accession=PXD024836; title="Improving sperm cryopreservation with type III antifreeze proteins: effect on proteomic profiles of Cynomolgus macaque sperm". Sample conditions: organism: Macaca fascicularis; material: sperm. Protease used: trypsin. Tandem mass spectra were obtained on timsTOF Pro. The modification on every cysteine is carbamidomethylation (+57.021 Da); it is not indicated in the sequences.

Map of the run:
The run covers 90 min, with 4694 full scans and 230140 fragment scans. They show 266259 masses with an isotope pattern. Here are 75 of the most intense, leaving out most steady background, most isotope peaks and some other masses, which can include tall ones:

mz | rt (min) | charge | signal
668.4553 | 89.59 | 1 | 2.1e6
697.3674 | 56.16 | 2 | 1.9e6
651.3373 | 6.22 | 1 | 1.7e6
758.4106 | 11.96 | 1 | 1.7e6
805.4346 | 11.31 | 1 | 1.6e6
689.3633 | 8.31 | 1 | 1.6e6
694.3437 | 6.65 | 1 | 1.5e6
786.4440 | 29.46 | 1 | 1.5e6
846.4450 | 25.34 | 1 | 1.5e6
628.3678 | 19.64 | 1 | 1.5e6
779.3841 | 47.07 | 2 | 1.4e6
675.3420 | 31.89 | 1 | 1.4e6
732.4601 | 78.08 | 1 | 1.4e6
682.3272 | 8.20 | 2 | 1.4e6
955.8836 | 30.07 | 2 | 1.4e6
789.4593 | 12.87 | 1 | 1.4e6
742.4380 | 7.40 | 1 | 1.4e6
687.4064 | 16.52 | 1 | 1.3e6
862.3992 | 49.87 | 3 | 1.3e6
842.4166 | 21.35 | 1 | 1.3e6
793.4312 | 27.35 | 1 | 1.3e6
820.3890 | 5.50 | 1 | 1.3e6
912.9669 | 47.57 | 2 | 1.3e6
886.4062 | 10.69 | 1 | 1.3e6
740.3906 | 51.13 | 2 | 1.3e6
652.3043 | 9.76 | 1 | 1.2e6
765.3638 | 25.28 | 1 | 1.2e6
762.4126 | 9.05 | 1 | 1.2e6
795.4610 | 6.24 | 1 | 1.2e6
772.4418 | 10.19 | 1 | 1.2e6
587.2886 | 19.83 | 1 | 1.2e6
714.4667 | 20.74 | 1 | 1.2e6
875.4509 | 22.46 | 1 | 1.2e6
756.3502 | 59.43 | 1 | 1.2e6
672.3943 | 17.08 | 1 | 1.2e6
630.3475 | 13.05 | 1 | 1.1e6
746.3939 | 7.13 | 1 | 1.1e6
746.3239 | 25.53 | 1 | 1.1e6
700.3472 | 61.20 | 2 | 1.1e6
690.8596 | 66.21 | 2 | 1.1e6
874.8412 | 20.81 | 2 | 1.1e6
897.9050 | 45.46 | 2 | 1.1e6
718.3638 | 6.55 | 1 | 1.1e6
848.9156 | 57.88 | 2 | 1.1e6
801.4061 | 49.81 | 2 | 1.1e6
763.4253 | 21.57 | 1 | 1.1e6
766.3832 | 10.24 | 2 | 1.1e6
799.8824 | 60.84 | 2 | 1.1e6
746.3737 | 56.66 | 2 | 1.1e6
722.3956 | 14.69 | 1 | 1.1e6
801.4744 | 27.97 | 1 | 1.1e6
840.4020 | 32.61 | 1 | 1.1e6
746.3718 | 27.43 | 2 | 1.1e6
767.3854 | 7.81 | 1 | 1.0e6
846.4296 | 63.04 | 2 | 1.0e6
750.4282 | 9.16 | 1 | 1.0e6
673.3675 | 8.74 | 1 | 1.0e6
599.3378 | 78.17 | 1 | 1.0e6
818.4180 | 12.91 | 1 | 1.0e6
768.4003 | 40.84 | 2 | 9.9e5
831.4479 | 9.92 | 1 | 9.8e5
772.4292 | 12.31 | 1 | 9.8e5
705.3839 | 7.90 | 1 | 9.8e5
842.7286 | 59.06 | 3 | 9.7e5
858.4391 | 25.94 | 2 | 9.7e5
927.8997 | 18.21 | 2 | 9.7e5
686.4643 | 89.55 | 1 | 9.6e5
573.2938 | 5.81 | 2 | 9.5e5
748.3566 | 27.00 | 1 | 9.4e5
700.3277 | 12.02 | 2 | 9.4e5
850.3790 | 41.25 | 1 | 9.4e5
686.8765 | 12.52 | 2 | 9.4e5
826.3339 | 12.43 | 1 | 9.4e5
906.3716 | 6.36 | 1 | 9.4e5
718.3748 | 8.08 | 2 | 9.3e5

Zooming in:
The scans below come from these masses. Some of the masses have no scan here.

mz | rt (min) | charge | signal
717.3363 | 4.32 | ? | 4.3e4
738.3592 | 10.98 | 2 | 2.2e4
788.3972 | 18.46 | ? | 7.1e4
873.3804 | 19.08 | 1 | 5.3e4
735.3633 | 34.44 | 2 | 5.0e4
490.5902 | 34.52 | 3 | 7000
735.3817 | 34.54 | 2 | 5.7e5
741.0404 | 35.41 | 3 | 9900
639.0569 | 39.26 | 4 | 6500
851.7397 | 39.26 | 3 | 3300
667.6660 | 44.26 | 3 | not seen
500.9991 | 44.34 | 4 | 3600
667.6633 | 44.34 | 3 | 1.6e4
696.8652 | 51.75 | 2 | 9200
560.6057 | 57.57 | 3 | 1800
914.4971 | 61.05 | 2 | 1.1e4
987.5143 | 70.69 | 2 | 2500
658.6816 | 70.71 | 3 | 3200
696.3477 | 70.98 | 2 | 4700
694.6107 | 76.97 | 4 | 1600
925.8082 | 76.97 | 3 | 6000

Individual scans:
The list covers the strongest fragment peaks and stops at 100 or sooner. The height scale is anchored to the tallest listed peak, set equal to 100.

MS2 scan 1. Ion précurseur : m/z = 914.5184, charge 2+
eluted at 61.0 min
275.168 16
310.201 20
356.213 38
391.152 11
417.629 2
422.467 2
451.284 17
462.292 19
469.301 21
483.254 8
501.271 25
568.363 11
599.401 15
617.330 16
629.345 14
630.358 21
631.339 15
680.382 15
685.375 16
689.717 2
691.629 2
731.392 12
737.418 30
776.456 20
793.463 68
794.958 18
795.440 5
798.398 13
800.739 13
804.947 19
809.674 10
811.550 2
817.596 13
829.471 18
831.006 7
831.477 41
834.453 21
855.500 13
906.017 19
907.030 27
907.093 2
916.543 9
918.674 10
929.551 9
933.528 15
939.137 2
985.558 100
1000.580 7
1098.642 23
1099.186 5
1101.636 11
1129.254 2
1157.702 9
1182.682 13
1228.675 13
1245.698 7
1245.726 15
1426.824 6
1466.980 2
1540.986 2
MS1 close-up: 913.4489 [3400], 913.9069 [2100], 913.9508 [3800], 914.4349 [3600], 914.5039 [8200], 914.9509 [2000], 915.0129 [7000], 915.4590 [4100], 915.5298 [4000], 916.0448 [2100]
Fragment matches:
275.168,y2
501.271,y4
629.345,y5
829.471,y7
985.558,y9
1098.642,y10
1245.726,y11
680.382,y12++
793.463,y14++
356.213,b3
469.301,b4
483.254,y4-H2O
1228.675,y11-NH3
451.284,b4-H2O
1182.682,b11-NH3
906.017,precursor-NH3++
Call: EILLNFIGVTVKPEQK
P(correct): 99%
Runners-up: nothing close

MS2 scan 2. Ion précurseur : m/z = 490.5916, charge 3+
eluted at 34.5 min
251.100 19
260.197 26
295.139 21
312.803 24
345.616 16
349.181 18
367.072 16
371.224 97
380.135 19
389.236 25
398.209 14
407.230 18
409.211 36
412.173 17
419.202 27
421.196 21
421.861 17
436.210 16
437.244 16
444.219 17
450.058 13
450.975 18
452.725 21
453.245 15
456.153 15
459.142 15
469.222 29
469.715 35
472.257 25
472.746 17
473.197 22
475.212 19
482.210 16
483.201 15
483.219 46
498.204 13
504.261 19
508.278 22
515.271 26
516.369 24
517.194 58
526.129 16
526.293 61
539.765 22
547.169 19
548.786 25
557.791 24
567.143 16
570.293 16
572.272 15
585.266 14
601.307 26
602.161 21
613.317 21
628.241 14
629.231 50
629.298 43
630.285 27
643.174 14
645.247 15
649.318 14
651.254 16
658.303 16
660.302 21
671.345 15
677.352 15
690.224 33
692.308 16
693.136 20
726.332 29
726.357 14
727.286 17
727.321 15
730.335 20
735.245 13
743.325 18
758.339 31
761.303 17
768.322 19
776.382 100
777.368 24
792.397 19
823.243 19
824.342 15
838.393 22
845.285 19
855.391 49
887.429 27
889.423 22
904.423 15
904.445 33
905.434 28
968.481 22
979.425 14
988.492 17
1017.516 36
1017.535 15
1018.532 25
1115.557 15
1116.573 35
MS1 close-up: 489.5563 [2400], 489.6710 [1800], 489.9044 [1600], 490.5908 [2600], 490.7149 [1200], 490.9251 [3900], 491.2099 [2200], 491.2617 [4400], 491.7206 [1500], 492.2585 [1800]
Fragment matches:
260.197,y2
389.236,y3
526.293,y4
776.382,y6
904.445,y7
452.725,y7++
1017.535,y8
557.791,y9++
453.245,b4
371.224,y3-H2O
508.278,y4-H2O
671.345,y5-H2O
887.429,y7-NH3
444.219,y7-NH3++
548.786,y9-H2O++
613.317,y10-NH3++
436.210,b4-NH3
677.352,b6-NH3
Call: LNQPLQSYHELK
P(correct): 99%
Runners-up: nothing close

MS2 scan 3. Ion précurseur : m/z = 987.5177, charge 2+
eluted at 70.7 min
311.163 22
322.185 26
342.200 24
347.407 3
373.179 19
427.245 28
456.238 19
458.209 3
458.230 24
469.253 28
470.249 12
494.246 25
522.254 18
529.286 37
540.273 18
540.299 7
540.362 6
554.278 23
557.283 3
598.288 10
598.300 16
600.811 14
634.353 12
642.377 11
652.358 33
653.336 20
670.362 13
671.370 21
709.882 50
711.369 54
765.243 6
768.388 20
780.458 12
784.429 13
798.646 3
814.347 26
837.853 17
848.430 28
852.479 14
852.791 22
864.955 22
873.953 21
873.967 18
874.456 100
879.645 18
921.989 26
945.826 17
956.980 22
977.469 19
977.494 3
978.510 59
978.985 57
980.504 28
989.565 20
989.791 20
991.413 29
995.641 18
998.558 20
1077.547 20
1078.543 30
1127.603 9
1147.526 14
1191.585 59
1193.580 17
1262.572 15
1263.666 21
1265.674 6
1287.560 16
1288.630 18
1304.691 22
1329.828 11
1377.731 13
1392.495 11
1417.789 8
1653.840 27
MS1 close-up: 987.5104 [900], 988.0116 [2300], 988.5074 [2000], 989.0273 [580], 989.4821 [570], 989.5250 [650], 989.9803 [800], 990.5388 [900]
Fragment matches:
322.185,y2
469.253,y3
598.300,y4
711.369,y5
848.430,y6
1077.547,y8
1191.585,y9
1304.691,y10
873.967,y14++
458.230,b4
557.283,b5
998.558,b9
1263.666,b11
864.955,y14-H2O++
921.989,y15-NH3++
540.273,b5-NH3
652.358,b6-H2O
978.510,precursor-H2O++
342.200,int(EVL)
Call: NLTEVLLNTQHLEFFR
P(correct): 99%
Runners-up: nothing close

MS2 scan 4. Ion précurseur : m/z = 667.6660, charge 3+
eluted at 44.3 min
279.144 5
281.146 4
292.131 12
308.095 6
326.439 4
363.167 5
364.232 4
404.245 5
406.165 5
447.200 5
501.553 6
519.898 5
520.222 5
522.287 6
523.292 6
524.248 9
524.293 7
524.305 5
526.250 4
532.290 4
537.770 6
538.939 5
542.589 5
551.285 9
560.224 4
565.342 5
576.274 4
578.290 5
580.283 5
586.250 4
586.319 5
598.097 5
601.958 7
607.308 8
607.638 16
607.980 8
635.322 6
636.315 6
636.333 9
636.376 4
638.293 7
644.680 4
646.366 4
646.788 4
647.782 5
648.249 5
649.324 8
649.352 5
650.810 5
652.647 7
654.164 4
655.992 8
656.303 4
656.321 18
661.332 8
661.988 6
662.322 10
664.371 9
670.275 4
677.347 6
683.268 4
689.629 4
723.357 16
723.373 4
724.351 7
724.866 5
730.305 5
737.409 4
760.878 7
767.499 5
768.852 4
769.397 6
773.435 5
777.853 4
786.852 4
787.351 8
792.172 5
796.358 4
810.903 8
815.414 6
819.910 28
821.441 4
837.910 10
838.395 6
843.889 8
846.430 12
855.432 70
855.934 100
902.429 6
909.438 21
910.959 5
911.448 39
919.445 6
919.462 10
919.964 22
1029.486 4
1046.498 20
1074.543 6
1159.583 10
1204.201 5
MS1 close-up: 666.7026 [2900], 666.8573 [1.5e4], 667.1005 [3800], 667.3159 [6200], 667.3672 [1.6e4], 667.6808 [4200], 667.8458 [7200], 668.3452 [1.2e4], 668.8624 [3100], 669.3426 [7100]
Fragment matches:
522.287,y4
636.333,y5
723.373,y6
909.438,y7
1046.498,y8
1159.583,y9
769.397,y12++
819.910,y13++
855.432,y14++
919.462,y15++
292.131,b2
363.167,b3
1029.486,y8-NH3
760.878,y12-NH3++
810.903,y13-H2O++
846.430,y14-H2O++
910.959,y15-NH3++
1074.543,b9-H2O
537.770,b9-H2O++
919.445,b15-NH3++
661.988,precursor-NH3+++
364.232,int(LHL)
662.322,precursor-NH3+++ 13C
855.934,y14++ 13C
Call: YQATQLHLHWSNFLDK
P(correct): 99%
Runners-up: nothing close

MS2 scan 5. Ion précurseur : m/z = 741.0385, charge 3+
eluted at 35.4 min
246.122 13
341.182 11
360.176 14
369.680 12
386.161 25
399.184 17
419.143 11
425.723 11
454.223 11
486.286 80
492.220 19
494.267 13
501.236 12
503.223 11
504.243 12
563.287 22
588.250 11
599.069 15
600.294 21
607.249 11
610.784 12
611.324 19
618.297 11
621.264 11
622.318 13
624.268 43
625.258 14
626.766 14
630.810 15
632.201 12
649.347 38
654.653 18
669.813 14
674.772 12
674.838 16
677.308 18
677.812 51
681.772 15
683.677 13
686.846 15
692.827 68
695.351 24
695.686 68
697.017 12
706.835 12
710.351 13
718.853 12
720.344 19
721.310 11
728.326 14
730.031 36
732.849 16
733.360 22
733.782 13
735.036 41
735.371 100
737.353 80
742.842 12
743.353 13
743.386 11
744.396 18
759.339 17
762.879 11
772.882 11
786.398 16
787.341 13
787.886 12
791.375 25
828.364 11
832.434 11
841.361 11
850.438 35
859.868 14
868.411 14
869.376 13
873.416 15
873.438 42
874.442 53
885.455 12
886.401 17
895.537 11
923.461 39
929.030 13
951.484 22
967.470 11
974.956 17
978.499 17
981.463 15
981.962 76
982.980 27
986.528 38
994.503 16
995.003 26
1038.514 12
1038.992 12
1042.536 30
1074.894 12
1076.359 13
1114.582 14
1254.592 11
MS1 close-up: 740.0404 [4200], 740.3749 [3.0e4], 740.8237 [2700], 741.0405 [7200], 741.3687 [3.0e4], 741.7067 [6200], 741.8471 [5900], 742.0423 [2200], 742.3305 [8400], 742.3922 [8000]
Fragment matches:
486.286,y4
649.347,y5
786.398,y6
873.438,y7
986.528,y8
1114.582,y9
622.318,y10++
1042.536,y18++
695.351,y18+++
624.268,b6
737.353,b7
850.438,b8
425.723,b8++
978.499,b9
618.297,b11++
674.838,b12++
868.411,b15++
981.463,b17++
492.220,b5-H2O
607.249,b6-NH3
720.344,b7-NH3
360.176,b7-H2O++
832.434,b8-H2O
735.036,precursor-H2O+++
735.371,precursor-NH3+++
386.161,int(QEQ)
600.294,int(PSTSNL)
Call: HPSTSNLLQEQISHYPEIK
P(correct): 99%
Runners-up: nothing close

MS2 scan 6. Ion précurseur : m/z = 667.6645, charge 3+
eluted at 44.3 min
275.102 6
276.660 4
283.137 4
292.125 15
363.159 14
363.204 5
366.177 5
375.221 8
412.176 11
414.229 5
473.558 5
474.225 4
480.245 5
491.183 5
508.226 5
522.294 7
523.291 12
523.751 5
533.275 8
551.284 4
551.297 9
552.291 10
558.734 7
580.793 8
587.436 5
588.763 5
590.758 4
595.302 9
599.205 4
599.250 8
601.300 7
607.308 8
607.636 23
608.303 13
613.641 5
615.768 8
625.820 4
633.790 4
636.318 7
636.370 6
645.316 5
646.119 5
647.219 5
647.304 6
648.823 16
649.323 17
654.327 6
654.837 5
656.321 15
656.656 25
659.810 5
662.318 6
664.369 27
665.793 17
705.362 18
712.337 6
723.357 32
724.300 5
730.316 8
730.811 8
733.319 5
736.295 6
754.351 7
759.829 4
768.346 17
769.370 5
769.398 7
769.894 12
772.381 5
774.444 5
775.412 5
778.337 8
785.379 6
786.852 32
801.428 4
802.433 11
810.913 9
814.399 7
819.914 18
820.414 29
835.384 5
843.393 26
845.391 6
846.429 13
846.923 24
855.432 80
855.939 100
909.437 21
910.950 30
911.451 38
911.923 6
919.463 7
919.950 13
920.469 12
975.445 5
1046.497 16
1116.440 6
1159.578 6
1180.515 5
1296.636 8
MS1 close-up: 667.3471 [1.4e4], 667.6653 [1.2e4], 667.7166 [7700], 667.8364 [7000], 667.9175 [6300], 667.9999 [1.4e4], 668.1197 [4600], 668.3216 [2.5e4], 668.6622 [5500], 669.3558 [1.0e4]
Same precursor as scan 4 and at about the same time. Recurring here: scan 4's y6, y7, y8, y9, y12++, y13++, y14++ and y15++.
Fragment matches:
375.221,y3
522.294,y4
723.357,y6
909.437,y7
1046.497,y8
523.751,y8++
1159.578,y9
1296.636,y10
648.823,y10++
769.398,y12++
819.914,y13++
855.432,y14++
919.463,y15++
292.125,b2
363.159,b3
810.913,y13-H2O++
846.429,y14-H2O++
846.923,y14-NH3++
910.950,y15-NH3++
275.102,b2-NH3
414.229,int(ATQL)
649.323,y10++ 13C
769.894,y12++ 13C
820.414,y13++ 13C
855.939,y14++ 13C
911.451,y15-NH3++ 13C
Call: YQATQLHLHWSNFLDK
P(correct): 99%
Runners-up: nothing close

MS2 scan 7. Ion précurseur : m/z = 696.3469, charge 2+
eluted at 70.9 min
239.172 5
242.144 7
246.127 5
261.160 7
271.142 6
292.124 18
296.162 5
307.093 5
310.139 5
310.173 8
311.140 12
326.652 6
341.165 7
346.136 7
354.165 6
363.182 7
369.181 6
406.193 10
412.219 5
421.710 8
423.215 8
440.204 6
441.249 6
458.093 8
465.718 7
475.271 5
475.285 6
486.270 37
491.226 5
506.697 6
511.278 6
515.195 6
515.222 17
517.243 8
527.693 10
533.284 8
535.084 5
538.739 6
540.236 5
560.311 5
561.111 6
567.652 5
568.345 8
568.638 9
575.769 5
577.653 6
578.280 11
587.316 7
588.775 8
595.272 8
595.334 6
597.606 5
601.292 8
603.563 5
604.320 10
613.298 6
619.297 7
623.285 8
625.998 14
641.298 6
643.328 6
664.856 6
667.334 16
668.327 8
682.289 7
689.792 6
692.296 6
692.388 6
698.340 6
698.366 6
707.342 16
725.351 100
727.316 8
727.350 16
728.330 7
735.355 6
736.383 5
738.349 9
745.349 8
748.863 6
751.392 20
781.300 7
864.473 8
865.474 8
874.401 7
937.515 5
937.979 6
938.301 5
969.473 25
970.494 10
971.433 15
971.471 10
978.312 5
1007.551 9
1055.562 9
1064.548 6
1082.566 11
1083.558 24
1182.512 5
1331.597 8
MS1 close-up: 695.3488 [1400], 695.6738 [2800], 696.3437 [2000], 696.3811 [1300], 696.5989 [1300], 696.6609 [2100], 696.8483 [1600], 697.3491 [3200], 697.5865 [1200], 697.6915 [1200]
Fragment matches:
310.139,y2
423.215,y3
667.334,y5
515.222,b4
725.351,b6
363.182,b6++
969.473,b8
1082.566,b9
406.193,y3-NH3
707.342,b6-H2O
1064.548,b9-H2O
486.270,int(PFLQ)
568.345,int(PLPFL)
Call: HTFEPLPFLQY
P(correct): 45%
Runners-up: nothing close

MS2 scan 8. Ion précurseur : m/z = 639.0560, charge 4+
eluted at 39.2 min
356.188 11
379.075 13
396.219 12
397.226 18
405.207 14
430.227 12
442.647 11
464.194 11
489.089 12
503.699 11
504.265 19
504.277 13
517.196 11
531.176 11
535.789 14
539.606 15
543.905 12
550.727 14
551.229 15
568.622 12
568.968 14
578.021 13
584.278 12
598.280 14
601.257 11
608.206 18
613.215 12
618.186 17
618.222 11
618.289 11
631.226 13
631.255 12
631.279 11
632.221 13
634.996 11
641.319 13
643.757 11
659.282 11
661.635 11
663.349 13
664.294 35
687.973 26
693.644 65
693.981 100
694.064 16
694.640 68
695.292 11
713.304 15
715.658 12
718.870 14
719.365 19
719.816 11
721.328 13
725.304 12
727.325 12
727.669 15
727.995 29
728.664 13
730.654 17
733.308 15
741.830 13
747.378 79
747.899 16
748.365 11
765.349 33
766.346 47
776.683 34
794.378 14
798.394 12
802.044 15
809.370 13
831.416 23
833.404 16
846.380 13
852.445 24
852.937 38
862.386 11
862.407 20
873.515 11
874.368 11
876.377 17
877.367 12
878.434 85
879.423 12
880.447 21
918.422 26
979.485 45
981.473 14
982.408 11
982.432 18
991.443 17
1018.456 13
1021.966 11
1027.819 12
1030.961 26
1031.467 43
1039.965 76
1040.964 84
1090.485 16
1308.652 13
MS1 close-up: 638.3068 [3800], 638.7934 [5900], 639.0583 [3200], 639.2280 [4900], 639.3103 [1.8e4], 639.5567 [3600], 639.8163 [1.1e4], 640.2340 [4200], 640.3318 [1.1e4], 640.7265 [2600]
Fragment matches:
405.207,y3
504.277,y4
664.294,y5
765.349,y6
878.434,y7
979.485,y8
862.407,y14++
618.289,y15+++
991.443,y16++
1039.965,y17++
693.644,y17+++
1090.485,y18++
727.325,y18+++
918.422,y15-NH3++
982.432,y16-H2O++
1030.961,y17-H2O++
1031.467,y17-NH3++
598.280,int(PEENK)
713.304,int(PEENKD)
693.981,y17+++ 13C
Call: ILFTPEENKDYSHTLTCVTER
P(correct): 99%
Runners-up: nothing close

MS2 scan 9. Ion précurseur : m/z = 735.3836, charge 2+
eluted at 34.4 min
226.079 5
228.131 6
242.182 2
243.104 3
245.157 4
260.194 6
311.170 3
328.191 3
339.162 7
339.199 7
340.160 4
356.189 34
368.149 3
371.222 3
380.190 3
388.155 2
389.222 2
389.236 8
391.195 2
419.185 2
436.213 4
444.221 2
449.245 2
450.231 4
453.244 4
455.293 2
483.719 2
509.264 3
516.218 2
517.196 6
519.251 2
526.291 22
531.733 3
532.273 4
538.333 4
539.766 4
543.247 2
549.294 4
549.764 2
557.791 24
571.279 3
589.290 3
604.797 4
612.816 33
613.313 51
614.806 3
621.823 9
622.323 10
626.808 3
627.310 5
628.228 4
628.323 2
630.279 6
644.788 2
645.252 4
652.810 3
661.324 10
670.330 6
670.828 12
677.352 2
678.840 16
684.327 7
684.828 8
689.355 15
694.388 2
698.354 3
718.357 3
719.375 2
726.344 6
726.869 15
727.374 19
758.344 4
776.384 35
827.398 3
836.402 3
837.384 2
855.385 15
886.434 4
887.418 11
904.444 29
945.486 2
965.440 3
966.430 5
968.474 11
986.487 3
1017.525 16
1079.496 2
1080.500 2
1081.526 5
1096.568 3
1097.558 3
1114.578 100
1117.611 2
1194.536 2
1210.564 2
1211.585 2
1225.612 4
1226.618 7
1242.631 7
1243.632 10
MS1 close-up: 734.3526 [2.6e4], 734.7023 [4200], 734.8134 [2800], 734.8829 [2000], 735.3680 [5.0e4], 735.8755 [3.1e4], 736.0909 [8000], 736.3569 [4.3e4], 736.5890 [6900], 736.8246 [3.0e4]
The same neutral mass as scan 2, in a different charge state and at about the same time. The peaks in common include scan 2's b4, y2, y3, y4, y6, y7, y8 and y9++.
Fragment matches:
260.194,y2
389.236,y3
526.291,y4
689.355,y5
776.384,y6
904.444,y7
1017.525,y8
509.264,y8++
1114.578,y9
557.791,y9++
1242.631,y10
621.823,y10++
678.840,y11++
228.131,b2
356.189,b3
453.244,b4
694.388,b6
1081.526,b9
1210.564,b10
242.182,y2-H2O
371.222,y3-H2O
886.434,y7-H2O
887.418,y7-NH3
1096.568,y9-H2O
1097.558,y9-NH3
1225.612,y10-NH3
612.816,y10-H2O++
613.313,y10-NH3++
670.330,y11-NH3++
339.162,b3-NH3
436.213,b4-NH3
549.294,b5-NH3
677.352,b6-NH3
328.191,a3
726.869,precursor-NH3++
243.104,int(NQ)
339.199,int(QPL)
340.160,int(NQP)
380.190,int(HEL)
388.155,int(SYH)
516.218,int(QSYH)
517.196,int(SYHE)
543.247,int(YHEL)
589.290,int(PLQSY)
726.344,int(PLQSYH)
622.323,y10++ 13C
727.374,precursor-NH3++ 13C
1243.632,y10 13C
Call: LNQPLQSYHELK
P(correct): 99%
Runners-up: nothing close

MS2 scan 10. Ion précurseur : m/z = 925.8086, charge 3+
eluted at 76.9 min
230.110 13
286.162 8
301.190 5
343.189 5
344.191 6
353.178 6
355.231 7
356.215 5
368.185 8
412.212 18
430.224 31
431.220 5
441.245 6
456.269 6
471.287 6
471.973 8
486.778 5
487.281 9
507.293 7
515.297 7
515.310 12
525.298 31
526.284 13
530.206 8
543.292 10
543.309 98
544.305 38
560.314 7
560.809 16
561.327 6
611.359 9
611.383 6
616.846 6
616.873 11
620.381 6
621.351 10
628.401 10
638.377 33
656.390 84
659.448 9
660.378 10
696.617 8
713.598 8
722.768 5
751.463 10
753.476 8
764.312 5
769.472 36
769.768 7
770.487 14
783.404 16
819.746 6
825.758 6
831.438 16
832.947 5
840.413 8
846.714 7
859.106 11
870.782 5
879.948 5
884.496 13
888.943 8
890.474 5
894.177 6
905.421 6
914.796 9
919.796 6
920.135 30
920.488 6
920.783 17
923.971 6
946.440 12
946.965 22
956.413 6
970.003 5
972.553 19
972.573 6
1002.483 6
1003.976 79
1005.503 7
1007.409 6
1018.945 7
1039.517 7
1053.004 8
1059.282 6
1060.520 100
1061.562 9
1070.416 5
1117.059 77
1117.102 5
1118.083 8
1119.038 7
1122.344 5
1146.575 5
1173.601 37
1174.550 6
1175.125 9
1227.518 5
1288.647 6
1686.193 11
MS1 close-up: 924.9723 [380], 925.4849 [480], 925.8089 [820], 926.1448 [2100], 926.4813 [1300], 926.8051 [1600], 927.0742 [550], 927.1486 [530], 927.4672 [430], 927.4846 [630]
Fragment matches:
660.378,y5
972.553,y8
486.778,y8++
560.314,y9++
831.438,y14++
888.943,y15++
1003.976,y17++
1060.520,y18++
1117.059,y19++
1173.601,y20++
859.106,y22+++
430.224,b4
543.309,b5
656.390,b6
769.472,b7
884.496,b8
879.948,y15-H2O++
412.212,b4-H2O
525.298,b5-H2O
526.284,b5-NH3
638.377,b6-H2O
751.463,b7-H2O
515.310,a5
628.401,a6
919.796,precursor-H2O+++
920.135,precursor-NH3+++
230.110,int(TQ)
355.231,int(QLL)
Call: SLTQLLLDDDCPTAIFPSKPFLQR
P(correct): 90%
Runners-up: nothing close

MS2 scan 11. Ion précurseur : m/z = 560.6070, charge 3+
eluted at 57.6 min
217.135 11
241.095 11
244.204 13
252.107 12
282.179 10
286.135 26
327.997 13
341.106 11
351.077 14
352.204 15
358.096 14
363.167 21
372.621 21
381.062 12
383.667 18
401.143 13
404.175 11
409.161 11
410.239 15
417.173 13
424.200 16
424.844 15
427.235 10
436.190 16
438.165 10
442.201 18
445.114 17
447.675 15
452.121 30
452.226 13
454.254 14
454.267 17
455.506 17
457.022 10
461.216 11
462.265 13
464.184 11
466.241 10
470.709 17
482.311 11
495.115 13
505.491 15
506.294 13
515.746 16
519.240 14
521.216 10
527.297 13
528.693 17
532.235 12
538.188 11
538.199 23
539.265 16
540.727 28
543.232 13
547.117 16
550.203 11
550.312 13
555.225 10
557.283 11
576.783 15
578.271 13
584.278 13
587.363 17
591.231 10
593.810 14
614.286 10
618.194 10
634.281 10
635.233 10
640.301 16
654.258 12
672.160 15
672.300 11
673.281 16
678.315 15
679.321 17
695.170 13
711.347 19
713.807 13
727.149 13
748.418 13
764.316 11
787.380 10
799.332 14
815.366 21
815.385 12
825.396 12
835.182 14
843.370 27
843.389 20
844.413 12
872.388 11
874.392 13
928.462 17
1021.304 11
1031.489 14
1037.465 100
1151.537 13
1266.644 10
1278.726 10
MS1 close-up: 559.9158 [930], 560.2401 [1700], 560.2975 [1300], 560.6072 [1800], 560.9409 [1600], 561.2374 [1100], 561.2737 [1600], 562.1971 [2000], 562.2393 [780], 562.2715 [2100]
Fragment matches:
461.216,y4
711.347,y6
825.396,y8
470.709,y9++
1037.465,y10
519.240,y10++
217.135,a2
Call: IMGLDLPDGGHLTHGF
P(correct): 75%
Runners-up: nothing close

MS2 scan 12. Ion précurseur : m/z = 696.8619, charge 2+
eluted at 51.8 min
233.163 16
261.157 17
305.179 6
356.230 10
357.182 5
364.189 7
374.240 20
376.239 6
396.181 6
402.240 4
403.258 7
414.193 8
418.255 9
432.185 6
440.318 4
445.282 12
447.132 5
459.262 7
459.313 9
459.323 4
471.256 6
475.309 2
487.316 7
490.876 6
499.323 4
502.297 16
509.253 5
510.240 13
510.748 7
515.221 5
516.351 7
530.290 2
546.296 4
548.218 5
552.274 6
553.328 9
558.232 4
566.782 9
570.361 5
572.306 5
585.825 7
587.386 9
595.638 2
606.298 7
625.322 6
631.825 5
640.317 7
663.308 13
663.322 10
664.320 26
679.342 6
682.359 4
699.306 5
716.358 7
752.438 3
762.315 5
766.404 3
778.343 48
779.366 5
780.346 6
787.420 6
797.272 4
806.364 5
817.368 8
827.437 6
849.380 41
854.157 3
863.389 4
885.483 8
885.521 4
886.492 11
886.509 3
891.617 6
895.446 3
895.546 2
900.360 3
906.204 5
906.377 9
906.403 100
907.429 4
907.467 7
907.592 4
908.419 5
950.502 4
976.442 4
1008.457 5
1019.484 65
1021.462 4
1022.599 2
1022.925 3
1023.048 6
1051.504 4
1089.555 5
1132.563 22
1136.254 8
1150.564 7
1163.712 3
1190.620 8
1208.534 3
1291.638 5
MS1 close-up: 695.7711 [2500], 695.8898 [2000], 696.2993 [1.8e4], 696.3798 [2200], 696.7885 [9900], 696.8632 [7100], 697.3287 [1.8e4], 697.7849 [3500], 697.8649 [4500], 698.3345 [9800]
Fragment matches:
606.298,y5
663.322,y6
778.343,y7
849.380,y8
906.403,y9
1019.484,y10
510.240,y10++
1132.563,y11
566.782,y11++
640.317,y12++
261.157,b2
374.240,b3
487.316,b4
787.420,b8
356.230,b3-H2O
233.163,a2
432.185,int(GCIT)
Call: LFLLGADGGCITR
P(correct): 99%
Runners-up: nothing close

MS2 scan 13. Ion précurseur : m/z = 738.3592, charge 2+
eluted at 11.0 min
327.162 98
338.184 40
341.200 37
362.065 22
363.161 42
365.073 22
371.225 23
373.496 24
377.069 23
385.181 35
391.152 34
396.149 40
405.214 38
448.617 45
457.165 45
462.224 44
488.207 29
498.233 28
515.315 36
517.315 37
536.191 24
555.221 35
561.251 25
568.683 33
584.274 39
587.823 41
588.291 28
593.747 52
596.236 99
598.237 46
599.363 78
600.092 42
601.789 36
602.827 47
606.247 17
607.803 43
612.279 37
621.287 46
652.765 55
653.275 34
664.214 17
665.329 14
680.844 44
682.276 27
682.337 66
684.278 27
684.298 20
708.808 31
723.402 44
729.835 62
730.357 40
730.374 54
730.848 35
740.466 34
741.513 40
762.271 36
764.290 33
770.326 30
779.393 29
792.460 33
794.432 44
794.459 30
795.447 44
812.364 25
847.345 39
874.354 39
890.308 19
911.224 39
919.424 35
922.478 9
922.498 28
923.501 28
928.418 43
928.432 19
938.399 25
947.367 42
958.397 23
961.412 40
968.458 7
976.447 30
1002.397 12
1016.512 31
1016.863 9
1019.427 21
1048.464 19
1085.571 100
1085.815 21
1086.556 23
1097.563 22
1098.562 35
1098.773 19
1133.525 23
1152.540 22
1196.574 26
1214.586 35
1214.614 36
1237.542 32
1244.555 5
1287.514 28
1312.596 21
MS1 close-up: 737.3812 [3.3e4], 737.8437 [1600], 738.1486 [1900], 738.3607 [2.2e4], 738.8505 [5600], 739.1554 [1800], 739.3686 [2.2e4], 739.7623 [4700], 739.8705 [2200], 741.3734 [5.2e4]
Fragment matches:
515.315,y5
723.402,y7
794.459,y8
922.498,y9
1085.571,y10
1214.614,y11
607.803,y11++
391.152,b3
682.276,b5
961.412,b8
1196.574,y11-H2O
1312.596,b12-NH3
363.161,a3
729.835,precursor-NH3++
923.501,y9 13C
Call: FNEYQAHAGPITK
P(correct): 70%
Runners-up: nothing close

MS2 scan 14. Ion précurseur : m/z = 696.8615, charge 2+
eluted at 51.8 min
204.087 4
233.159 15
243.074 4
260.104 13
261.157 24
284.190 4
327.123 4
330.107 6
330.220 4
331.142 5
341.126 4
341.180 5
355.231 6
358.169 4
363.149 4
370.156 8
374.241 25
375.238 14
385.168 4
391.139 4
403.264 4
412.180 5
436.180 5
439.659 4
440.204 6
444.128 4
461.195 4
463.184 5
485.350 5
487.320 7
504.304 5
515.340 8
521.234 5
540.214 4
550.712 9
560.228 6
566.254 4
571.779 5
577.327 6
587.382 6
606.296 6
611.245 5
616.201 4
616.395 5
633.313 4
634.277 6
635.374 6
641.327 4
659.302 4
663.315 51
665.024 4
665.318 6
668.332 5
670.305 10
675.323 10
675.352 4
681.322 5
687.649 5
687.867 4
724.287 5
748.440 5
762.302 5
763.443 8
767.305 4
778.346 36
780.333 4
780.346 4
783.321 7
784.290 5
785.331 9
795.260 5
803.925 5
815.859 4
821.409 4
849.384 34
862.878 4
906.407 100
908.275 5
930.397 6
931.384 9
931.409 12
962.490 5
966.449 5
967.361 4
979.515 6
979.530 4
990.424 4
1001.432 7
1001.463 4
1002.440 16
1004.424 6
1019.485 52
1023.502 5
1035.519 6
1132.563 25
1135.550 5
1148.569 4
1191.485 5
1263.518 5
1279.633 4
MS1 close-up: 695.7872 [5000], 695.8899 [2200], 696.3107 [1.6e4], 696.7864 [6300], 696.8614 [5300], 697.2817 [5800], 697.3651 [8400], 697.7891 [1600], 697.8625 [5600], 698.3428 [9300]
Same precursor as scan 12 and at about the same time. The peaks in common include scan 12's b4, y5, y6, y7, y8, y9, y10 and y11.
Fragment matches:
606.296,y5
663.315,y6
778.346,y7
849.384,y8
906.407,y9
1019.485,y10
1132.563,y11
1279.633,y12
261.157,b2
374.241,b3
487.320,b4
1001.463,y10-H2O
1002.440,y10-NH3
233.159,a2
687.867,precursor-H2O++
331.142,int(GCI)
355.231,int(LLGA)
Call: LFLLGADGGCITR
P(correct): 99%
Runners-up: nothing close

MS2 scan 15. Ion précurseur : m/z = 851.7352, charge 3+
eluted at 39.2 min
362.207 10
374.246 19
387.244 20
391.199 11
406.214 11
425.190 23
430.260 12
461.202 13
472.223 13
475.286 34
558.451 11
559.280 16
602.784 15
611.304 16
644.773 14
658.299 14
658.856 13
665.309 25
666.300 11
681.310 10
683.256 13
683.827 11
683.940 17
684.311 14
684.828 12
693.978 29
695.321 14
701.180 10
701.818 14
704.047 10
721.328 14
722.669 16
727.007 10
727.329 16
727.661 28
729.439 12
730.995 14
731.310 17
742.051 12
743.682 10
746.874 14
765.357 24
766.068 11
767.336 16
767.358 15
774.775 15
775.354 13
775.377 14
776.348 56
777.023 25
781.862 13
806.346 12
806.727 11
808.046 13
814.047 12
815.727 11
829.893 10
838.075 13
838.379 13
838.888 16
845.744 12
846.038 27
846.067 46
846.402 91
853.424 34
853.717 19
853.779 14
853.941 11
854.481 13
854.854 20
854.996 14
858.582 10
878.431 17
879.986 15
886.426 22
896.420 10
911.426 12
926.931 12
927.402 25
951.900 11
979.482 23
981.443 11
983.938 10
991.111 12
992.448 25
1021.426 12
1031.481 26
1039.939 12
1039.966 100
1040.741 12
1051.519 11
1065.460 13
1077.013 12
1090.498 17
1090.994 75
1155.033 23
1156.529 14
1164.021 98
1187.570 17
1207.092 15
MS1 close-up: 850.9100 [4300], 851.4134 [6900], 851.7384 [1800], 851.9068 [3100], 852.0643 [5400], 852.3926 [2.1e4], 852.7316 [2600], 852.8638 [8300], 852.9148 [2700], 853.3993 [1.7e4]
Same neutral mass as scan 8, in a different charge state and at about the same time. Recurring here: that scan's y6, y7, y8, y17++, y18++ and y18+++.
Fragment matches:
765.357,y6
878.431,y7
979.482,y8
683.827,y11++
926.931,y15++
1039.966,y17++
1090.498,y18++
727.329,y18+++
1164.021,y19++
814.047,y20+++
374.246,b3
475.286,b4
1031.481,y17-NH3++
1155.033,y19-H2O++
829.893,b14-NH3++
886.426,b15-NH3++
845.744,precursor-H2O+++
846.067,precursor-NH3+++
362.207,int(LFT)
727.661,y18+++ 13C
846.402,precursor-NH3+++ 13C
Call: ILFTPEENKDYSHTLTCVTER
P(correct): 90%
Runners-up: nothing close

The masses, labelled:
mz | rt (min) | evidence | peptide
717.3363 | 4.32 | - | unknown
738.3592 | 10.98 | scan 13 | FNEYQAHAGPITK (uncertain)
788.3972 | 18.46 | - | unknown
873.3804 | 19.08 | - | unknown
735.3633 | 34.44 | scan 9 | LNQPLQSYHELK
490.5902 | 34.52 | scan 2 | LNQPLQSYHELK
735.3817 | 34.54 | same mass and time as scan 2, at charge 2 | LNQPLQSYHELK
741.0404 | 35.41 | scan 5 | HPSTSNLLQEQISHYPEIK
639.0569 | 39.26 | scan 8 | ILFTPEENKDYSHTLTCVTER
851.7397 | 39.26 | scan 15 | ILFTPEENKDYSHTLTCVTER
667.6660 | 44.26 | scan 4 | YQATQLHLHWSNFLDK
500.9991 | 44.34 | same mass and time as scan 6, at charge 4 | YQATQLHLHWSNFLDK
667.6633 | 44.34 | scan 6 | YQATQLHLHWSNFLDK
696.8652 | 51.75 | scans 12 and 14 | LFLLGADGGCITR
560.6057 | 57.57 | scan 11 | IMGLDLPDGGHLTHGF (uncertain)
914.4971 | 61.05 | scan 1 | EILLNFIGVTVKPEQK
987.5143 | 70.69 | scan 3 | NLTEVLLNTQHLEFFR
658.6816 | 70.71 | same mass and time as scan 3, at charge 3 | NLTEVLLNTQHLEFFR
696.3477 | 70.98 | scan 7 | HTFEPLPFLQY (only a guess)
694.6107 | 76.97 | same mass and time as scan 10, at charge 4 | SLTQLLLDDDCPTAIFPSKPFLQR
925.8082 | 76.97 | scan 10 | SLTQLLLDDDCPTAIFPSKPFLQR